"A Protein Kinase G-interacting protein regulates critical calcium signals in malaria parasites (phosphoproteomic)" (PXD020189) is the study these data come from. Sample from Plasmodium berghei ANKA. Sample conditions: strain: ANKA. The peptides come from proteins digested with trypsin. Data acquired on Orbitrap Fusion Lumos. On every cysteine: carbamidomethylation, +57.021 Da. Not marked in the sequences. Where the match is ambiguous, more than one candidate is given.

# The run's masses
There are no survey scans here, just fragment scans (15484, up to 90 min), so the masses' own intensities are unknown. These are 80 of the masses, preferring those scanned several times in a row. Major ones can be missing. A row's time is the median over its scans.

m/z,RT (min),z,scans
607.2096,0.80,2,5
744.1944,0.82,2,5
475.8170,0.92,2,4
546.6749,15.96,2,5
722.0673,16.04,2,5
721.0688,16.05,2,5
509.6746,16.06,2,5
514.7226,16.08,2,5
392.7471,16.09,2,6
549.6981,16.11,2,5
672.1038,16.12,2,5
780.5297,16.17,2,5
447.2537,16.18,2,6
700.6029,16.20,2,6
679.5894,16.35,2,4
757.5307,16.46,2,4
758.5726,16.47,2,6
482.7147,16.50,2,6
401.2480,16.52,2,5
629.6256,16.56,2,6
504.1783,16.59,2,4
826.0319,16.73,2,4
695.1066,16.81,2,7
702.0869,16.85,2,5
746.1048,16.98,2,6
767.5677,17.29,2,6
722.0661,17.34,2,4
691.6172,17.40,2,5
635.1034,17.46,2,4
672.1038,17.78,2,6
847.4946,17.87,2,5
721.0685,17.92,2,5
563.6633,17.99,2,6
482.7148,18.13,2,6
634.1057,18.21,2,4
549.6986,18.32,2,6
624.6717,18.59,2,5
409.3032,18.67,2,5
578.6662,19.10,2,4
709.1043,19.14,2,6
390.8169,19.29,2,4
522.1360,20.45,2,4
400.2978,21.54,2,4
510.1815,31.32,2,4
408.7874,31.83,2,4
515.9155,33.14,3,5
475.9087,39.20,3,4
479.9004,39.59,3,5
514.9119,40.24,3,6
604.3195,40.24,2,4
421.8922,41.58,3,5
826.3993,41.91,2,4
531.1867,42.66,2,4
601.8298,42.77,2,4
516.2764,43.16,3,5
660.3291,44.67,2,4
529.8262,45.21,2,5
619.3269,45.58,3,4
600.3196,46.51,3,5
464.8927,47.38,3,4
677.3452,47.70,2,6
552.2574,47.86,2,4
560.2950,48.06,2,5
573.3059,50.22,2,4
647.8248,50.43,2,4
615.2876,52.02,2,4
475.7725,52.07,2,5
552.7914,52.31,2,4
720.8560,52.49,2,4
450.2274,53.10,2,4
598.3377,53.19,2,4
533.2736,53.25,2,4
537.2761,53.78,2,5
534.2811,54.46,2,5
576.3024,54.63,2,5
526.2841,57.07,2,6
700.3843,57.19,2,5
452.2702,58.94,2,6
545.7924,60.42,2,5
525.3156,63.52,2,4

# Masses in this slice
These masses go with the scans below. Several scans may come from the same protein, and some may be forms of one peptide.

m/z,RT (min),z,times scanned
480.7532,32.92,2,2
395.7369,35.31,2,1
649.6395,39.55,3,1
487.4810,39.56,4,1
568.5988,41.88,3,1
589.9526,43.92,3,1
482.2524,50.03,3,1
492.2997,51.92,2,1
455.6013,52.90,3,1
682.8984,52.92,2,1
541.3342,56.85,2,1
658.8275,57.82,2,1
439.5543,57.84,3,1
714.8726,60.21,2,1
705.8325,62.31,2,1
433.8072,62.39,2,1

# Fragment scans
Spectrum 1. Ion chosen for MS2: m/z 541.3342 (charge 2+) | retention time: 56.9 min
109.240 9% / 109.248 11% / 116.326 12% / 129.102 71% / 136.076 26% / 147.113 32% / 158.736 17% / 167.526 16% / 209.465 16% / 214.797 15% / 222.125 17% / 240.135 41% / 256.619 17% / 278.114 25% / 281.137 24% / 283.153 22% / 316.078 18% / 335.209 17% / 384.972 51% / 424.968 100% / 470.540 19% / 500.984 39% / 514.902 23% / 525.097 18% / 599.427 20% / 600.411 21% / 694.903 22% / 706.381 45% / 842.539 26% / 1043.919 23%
Marked peaks: 129.102 is y1-H2O; 147.113 is y1; 222.125 is b2-H2O; 240.135 is b2; 335.209 is b3-H2O; 600.411 is y5; 842.539 is y7
Peptide: [Gln->pyro-Glu]-QKLEVQILK - 0.65

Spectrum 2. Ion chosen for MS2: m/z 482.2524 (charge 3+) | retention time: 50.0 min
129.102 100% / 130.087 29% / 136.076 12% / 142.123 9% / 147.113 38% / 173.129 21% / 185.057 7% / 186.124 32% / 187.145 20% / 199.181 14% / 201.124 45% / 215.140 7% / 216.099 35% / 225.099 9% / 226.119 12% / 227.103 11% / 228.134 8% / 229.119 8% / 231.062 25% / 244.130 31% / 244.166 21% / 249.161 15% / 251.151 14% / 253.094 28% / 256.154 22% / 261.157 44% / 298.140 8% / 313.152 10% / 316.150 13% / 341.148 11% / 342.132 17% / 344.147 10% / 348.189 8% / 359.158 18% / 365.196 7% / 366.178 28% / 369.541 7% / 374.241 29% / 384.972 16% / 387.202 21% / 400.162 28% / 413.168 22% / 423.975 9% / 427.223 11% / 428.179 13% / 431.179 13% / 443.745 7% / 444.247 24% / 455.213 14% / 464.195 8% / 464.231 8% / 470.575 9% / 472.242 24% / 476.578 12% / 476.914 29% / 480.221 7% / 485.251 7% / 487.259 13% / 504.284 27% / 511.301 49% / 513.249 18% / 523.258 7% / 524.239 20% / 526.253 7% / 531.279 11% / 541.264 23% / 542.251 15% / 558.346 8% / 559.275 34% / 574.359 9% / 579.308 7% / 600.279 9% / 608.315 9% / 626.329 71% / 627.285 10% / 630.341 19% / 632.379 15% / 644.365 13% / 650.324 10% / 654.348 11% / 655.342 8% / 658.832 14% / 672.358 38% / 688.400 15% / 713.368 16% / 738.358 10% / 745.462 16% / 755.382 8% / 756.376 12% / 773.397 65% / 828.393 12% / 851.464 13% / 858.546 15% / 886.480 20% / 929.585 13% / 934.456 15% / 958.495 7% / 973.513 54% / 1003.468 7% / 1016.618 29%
Marked peaks: 129.102 is y1-H2O; 130.087 is y1-NH3; 147.113 is y1; 173.129 is internal IS-CO; 201.124 is internal IS; 225.099 is internal DH-CO; 226.119 is b2-H2O; 227.103 is b2-NH3; 228.134 is internal LN; 229.119 is internal DI; 231.062 is internal DD; 244.130 is b2; 251.151 is internal HL; 253.094 is internal DH; 256.154 is y4^2+; 261.157 is y2; 298.140 is internal DIS-H2O; 316.150 is internal DIS; 341.148 is b3-H2O; 342.132 is b3-NH3; 344.147 is internal DDI; 359.158 is b3; 365.196 is internal HLN; 366.178 is internal DHL; 374.241 is y3; 387.202 is y6^2+; 400.162 is internal FDH; 431.179 is internal DDIS; 443.745 is y7^2+; 444.247 is a4; 455.213 is b4-NH3; 472.242 is b4; 476.578 is precursor-NH3^3+; 480.221 is internal DHLN; 487.259 is y8^2+; 511.301 is y4; 513.249 is internal LFDH; 531.279 is a5; 541.264 is b5-H2O; 542.251 is b5-NH3; 559.275 is b5; 608.315 is y5-H2O; 626.329 is y5; 644.365 is a6; 654.348 is b6-H2O; 658.832 is y11^2+; 672.358 is b6; 755.382 is y6-H2O; 756.376 is y6-NH3; 773.397 is y6; 886.480 is y7; 934.456 is b8; 973.513 is y8
Peptide: KDDISLFDHLNK - 0.99
Probable co-eluting peptide: ITNVSAIIKPYPK/3 at m/z 481.96, with 215.140 is b2; 244.166 is y2; 504.284 is y4; 632.379 is y5; 745.462 is y6; 858.546 is y7; 929.585 is y8; 1016.618 is y9

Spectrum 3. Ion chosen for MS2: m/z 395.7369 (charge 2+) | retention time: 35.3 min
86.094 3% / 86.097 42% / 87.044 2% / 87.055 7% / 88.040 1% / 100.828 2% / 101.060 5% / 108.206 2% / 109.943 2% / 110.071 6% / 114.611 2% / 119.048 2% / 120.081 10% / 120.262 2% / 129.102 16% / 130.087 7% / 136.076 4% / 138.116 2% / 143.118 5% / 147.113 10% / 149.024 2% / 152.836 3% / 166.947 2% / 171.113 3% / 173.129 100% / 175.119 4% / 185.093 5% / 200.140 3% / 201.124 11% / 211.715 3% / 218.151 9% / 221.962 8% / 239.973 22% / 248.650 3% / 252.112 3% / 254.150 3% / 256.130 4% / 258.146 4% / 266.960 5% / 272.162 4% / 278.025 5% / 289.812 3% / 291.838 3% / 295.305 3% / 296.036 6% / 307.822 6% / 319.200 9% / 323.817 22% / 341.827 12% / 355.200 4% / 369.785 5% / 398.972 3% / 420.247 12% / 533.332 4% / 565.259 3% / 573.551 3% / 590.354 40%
Marked peaks: 86.097 is Imm-L/I; 129.102 is y1-H2O; 130.087 is y1-NH3; 143.118 is internal LG-CO; 147.113 is y1; 171.113 is internal LG; 173.129 is a2; 200.140 is y2-H2O; 201.124 is b2; 218.151 is y2; 254.150 is internal GIT-H2O; 258.146 is b3; 272.162 is internal GIT; 319.200 is y3; 420.247 is y4; 533.332 is y5; 590.354 is y6
Peptide: SLGITTAK - 0.99

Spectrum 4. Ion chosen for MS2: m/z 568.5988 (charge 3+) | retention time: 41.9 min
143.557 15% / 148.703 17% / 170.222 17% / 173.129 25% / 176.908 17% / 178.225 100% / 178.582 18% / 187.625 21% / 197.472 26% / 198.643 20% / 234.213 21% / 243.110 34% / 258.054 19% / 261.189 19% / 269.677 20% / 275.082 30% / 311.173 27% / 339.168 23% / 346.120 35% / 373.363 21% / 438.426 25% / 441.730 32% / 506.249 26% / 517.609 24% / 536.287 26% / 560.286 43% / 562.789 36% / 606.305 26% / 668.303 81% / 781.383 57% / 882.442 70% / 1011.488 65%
Marked peaks: 258.054 is b2-NH3; 275.082 is b2; 346.120 is b3; 441.730 is y9^2+; 506.249 is y10^2+; 562.789 is y11^2+; 606.305 is y12^2+; 882.442 is y9; 1011.488 is y10
Peptide: NCAFSIEGSVHNSGPK - 0.90

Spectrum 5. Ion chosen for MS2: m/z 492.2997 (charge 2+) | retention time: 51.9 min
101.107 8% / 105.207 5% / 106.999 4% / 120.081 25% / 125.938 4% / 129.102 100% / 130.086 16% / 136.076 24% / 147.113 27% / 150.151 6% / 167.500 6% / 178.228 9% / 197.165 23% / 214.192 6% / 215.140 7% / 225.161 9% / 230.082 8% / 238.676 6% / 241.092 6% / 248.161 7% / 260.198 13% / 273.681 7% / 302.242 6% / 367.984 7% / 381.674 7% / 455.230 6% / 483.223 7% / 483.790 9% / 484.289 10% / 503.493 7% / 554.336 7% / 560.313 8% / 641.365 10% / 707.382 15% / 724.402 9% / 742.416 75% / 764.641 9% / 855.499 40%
Marked peaks: 101.107 is a1; 120.081 is Imm-F; 129.102 is y1-H2O; 130.086 is y1-NH3; 147.113 is y1; 214.192 is a2; 215.140 is internal IT; 225.161 is b2-NH3; 260.198 is y2; 483.223 is internal TSFF; 483.790 is precursor-NH3^2+; 484.289 is precursor-NH3^2+ iso1; 554.336 is y4; 560.313 is b5-NH3; 641.365 is y5; 707.382 is b6-NH3; 724.402 is b6; 742.416 is y6; 855.499 is y7
Peptide: KITSFFLK - 0.99

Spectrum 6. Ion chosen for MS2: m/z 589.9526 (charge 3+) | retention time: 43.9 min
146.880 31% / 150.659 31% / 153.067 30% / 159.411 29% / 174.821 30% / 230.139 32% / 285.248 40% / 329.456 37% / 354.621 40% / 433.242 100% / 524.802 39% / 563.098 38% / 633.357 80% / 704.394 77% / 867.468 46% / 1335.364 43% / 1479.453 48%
Marked peaks: 433.242 is y4; 633.357 is y6; 704.394 is y7; 867.468 is y8
Peptide: TKEESYYYASLTANK - 0.90

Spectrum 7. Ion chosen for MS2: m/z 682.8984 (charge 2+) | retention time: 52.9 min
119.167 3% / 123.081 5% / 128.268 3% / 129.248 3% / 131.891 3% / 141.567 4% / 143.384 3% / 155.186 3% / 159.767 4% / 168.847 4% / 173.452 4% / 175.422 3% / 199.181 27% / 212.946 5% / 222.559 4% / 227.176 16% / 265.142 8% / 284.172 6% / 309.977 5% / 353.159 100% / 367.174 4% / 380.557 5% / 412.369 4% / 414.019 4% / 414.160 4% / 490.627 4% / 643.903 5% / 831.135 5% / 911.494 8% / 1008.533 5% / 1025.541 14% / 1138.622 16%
Marked peaks: 199.181 is a2; 227.176 is b2; 284.172 is y2; 911.494 is y8; 1025.541 is y9; 1138.622 is y10
Peptide: ILLNDSLQLAHK - 0.90

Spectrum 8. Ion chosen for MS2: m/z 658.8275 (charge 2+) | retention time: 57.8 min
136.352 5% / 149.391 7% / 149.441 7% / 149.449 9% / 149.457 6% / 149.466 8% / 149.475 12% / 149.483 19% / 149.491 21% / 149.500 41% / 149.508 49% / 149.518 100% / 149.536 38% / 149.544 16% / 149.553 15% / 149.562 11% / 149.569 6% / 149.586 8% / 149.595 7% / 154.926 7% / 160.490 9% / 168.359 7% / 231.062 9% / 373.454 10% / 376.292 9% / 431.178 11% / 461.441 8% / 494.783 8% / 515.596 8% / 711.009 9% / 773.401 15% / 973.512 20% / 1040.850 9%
Against scan 2, this peptide measures about 128.09 Da lighter. The peaks in common include that scan's y6 and y8. Moved by the same mass: that scan's b3 to 231.062 (b2 here), b5 to 431.178 (b4 here).
Marked peaks: 231.062 is b2; 431.178 is b4; 773.401 is y6; 973.512 is y8
Peptide: DDISLFDHLNK - 0.90

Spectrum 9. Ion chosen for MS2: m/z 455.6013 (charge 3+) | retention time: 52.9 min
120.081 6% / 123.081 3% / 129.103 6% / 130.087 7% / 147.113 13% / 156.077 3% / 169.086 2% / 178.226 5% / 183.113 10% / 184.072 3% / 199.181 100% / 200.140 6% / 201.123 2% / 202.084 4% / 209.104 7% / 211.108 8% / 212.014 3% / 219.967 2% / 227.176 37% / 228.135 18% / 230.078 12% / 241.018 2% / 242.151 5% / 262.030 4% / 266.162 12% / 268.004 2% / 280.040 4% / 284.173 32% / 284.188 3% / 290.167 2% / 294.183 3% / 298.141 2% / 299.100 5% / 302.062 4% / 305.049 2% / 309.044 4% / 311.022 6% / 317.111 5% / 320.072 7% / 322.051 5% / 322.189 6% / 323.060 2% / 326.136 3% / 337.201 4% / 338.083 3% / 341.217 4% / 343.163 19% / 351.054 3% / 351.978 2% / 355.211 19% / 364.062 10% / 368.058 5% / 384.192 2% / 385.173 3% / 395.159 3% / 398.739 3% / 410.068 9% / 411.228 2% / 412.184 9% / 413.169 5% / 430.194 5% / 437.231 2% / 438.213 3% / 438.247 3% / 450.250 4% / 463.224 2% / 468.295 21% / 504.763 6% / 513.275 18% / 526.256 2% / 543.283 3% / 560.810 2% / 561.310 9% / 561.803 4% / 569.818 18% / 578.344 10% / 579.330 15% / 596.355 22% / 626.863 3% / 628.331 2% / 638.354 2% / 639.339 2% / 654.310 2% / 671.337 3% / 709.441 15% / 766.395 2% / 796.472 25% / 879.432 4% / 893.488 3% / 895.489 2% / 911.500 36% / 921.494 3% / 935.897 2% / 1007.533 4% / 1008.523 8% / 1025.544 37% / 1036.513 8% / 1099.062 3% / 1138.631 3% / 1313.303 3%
Same neutral mass as scan 7, at another charge and at about the same time. Shared peaks include that scan's b2, y2, y8, y9 and y10.
Marked peaks: 129.103 is y1-H2O; 130.087 is y1-NH3; 147.113 is y1; 183.113 is internal SL-H2O; 199.181 is a2; 200.140 is internal LN-CO; 201.123 is internal SL; 202.084 is internal ND-CO; 209.104 is internal AH; 227.176 is b2; 228.135 is internal LN; 230.078 is internal ND; 242.151 is internal LQ; 266.162 is y2-H2O; 284.173 is y2; 290.167 is y5-NH3^2+; 299.100 is internal NDS-H2O; 317.111 is internal NDS; 322.189 is internal LAH; 337.201 is y3-H2O; 341.217 is internal LLN; 343.163 is internal LND; 355.211 is y3; 398.739 is y7^2+; 430.194 is internal LNDS; 450.250 is internal QLAH; 468.295 is y4; 504.763 is y9-NH3^2+; 513.275 is y9^2+; 560.810 is y10-H2O^2+; 561.310 is y10-NH3^2+; 569.818 is y10^2+; 579.330 is y5-NH3; 596.355 is y5; 638.354 is b6-H2O; 639.339 is b6-NH3; 709.441 is y6; 796.472 is y7; 893.488 is y8-H2O; 911.500 is y8; 1007.533 is y9-H2O; 1008.523 is y9-NH3; 1025.544 is y9; 1138.631 is y10
Peptide: ILLNDSLQLAHK - 0.99

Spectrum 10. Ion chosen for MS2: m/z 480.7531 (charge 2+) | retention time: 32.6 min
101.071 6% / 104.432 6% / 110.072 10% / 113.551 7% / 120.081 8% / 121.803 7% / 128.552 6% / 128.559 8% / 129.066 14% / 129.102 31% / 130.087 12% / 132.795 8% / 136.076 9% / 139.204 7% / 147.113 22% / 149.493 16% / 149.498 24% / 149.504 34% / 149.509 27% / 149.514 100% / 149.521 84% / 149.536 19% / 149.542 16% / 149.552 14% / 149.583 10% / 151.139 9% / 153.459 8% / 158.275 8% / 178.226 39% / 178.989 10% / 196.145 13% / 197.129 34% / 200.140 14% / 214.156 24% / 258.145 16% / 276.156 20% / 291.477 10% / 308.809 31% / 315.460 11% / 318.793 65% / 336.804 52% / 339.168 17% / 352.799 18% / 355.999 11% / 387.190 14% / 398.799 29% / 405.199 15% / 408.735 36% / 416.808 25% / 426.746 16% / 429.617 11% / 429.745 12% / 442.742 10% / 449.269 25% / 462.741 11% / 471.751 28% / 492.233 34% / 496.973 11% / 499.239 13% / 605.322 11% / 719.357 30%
Marked peaks: 101.071 is a1; 129.102 is y1-H2O; 130.087 is y1-NH3; 147.113 is y1; 214.156 is a2; 258.145 is y2-H2O; 276.156 is y2; 339.168 is b3-NH3; 387.190 is y3-H2O; 405.199 is y3; 471.751 is precursor-H2O^2+; 492.233 is y4; 605.322 is y5; 719.357 is y6
Peptide: QINISEEK - 0.99

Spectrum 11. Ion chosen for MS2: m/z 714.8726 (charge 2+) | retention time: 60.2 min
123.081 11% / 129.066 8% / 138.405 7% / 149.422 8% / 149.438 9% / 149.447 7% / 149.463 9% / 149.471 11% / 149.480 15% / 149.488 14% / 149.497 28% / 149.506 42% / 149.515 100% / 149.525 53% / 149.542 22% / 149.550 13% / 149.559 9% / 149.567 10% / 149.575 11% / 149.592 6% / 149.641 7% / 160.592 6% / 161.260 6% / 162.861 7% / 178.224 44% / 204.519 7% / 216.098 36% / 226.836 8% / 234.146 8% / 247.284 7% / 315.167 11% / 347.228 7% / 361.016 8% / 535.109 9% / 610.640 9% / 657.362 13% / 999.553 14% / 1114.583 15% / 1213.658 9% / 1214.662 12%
Marked peaks: 216.098 is b2; 234.146 is y2; 315.167 is b3; 347.228 is y3; 657.362 is y5; 999.553 is y8; 1114.583 is y9; 1213.658 is y10; 1214.662 is y10 iso1
Peptide: TNVDTQIFYLSK - 0.99

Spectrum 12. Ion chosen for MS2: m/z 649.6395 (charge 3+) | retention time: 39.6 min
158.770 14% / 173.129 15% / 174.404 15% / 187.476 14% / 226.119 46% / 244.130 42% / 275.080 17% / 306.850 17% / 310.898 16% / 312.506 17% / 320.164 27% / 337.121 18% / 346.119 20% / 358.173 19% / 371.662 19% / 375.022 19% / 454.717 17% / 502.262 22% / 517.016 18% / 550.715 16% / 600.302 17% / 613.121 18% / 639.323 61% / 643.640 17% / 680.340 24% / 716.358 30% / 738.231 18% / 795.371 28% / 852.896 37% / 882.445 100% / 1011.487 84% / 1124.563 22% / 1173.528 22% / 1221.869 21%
Marked peaks: 226.119 is b2-H2O; 244.130 is b2; 275.080 is internal NC; 320.164 is y6^2+; 346.119 is internal NCA; 358.173 is b3; 502.262 is y5; 639.323 is y6; 643.640 is precursor-H2O^3+; 795.371 is y15^2+; 882.445 is y9; 1011.487 is y10; 1124.563 is y11
Peptide: DKNCAFSIEGSVHNSGPK - 0.90

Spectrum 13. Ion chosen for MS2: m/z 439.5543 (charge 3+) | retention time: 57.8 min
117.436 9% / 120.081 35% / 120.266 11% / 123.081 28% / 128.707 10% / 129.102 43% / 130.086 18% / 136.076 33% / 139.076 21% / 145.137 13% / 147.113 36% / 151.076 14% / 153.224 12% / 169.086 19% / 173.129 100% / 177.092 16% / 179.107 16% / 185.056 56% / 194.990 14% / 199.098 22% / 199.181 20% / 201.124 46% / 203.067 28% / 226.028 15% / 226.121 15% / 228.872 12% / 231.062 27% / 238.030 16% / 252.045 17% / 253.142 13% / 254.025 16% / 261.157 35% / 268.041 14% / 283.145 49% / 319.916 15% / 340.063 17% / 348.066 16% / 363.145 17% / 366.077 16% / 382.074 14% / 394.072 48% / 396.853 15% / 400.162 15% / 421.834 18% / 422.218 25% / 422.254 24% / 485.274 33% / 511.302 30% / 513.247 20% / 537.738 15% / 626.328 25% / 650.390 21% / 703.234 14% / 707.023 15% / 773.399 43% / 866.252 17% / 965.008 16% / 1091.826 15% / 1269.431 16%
Against scan 2, this peptide measures about 128.09 Da lighter. Shared peaks include that scan's y1, y2, y4, y5 and y6. Moved by the same mass: that scan's b3 to 231.062 (b2 here).
Marked peaks: 120.081 is Imm-F; 129.102 is y1-H2O; 130.086 is y1-NH3; 147.113 is y1; 203.067 is a2; 231.062 is b2; 261.157 is y2; 400.162 is internal FDH; 511.302 is y4; 513.247 is internal LFDH; 626.328 is y5; 773.399 is y6
Peptide: DDISLFDHLNK - 0.99

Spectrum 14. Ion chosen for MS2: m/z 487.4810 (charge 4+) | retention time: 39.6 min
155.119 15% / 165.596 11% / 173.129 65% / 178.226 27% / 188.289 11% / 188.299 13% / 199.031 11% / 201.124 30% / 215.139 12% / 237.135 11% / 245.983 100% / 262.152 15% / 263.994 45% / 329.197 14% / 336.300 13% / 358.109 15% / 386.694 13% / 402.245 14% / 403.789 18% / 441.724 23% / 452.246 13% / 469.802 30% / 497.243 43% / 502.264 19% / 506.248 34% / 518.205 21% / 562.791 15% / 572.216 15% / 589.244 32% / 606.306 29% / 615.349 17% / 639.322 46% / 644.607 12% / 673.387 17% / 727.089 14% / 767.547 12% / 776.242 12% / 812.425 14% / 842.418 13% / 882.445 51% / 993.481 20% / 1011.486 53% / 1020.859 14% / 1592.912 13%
Same neutral mass as scan 12, in a different charge state and at about the same time. The peaks in common include that scan's y5, y6, y9 and y10.
Marked peaks: 441.724 is y9^2+; 497.243 is y10-H2O^2+; 502.264 is y5; 506.248 is y10^2+; 518.205 is b4; 562.791 is y11^2+; 572.216 is b5-NH3; 589.244 is b5; 606.306 is y12^2+; 639.322 is y6; 882.445 is y9; 993.481 is y10-H2O; 1011.486 is y10
Peptide: DKNCAFSIEGSVHNSGPK - 0.90

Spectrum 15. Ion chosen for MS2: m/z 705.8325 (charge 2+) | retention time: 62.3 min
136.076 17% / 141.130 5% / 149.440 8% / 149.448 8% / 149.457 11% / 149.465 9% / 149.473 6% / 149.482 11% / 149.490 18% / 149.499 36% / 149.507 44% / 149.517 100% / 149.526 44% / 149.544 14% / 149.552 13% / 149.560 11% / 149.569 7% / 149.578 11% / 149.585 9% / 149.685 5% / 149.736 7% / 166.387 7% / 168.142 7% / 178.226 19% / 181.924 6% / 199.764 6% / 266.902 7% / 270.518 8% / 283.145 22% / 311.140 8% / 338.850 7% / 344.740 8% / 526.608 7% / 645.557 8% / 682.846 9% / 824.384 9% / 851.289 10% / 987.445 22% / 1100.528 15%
Marked peaks: 136.076 is Imm-Y; 283.145 is a2; 311.140 is b2; 824.384 is y8; 987.445 is y9; 1100.528 is y10
Peptide: YFIYDDSFVGGK - 0.90

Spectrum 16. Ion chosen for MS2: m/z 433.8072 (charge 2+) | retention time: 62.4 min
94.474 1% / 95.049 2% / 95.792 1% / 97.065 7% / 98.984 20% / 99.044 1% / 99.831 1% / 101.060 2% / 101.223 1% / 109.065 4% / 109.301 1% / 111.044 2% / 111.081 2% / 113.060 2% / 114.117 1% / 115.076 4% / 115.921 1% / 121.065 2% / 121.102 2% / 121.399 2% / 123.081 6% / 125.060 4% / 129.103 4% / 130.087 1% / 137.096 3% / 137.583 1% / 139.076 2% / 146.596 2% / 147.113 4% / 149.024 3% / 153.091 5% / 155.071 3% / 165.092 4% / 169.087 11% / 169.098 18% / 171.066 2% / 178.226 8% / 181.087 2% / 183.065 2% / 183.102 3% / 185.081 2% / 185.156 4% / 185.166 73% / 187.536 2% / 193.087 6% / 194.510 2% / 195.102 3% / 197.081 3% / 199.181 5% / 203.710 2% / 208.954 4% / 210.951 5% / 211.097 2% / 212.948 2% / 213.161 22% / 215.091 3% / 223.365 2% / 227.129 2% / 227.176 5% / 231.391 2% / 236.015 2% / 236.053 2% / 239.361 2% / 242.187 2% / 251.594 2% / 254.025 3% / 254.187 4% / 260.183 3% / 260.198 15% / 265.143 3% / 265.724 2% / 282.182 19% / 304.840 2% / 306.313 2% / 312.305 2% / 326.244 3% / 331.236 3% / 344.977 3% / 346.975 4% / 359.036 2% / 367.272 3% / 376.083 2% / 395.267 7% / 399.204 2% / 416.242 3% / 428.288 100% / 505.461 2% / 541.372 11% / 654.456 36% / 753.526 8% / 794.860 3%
Marked peaks: 129.103 is y1-H2O; 130.087 is y1-NH3; 147.113 is y1; 169.098 is internal PA; 185.166 is a2; 199.181 is internal II-CO; 213.161 is b2; 227.176 is internal II; 242.187 is y2-H2O; 260.198 is y2; 282.182 is internal IPA; 326.244 is b3; 331.236 is y3; 395.267 is internal IIPA; 428.288 is y4; 541.372 is y5; 654.456 is y6; 753.526 is y7
Peptide: LVIIPAIK - 0.99

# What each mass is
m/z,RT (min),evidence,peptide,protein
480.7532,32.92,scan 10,QINISEEK,DNA-directed DNA polymerase (A0A509AL31)
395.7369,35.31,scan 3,SLGITTAK,DNA-directed DNA polymerase (A0A509AL31)
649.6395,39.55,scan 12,DKNCAFSIEGSVHNSGPK,DNA-directed DNA polymerase (A0A509AL31)
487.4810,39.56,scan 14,DKNCAFSIEGSVHNSGPK,DNA-directed DNA polymerase (A0A509AL31)
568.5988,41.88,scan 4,NCAFSIEGSVHNSGPK,DNA-directed DNA polymerase (A0A509AL31)
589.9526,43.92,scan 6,TKEESYYYASLTANK,DNA-directed DNA polymerase (A0A509AL31)
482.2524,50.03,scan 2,KDDISLFDHLNK,DNA-directed DNA polymerase (A0A509AL31)
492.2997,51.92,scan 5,KITSFFLK,DNA-directed DNA polymerase (A0A509AL31)
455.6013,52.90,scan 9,ILLNDSLQLAHK,DNA-directed DNA polymerase (A0A509AL31)
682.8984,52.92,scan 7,ILLNDSLQLAHK,DNA-directed DNA polymerase (A0A509AL31)
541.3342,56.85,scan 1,[Gln->pyro-Glu]-QKLEVQILK (uncertain),"DNA-directed DNA polymerase (A0A509AL31), if the peptide is right"
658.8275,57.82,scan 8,DDISLFDHLNK,DNA-directed DNA polymerase (A0A509AL31)
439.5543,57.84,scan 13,DDISLFDHLNK,DNA-directed DNA polymerase (A0A509AL31)
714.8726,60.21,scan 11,TNVDTQIFYLSK,DNA-directed DNA polymerase (A0A509AL31)
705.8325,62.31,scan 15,YFIYDDSFVGGK,DNA-directed DNA polymerase (A0A509AL31)
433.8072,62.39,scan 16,LVIIPAIK,DNA-directed DNA polymerase (A0A509AL31)

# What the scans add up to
- Scans 2, 3, 4, 5, 6, 7, 8, 9, 10, 11, 12, 13, 14, 15 and 16: 12 peptides of DNA-directed DNA polymerase (PBANKA_1129100, A0A509AL31). These scans cover residues 126-137, 612-623, 912-923, 1132-1146, 1186-1193, 1237-1248, 1282-1289, 1308-1315, 1318-1325 and 1379-1396 of its 2826 residues. Scan 1 may belong here too.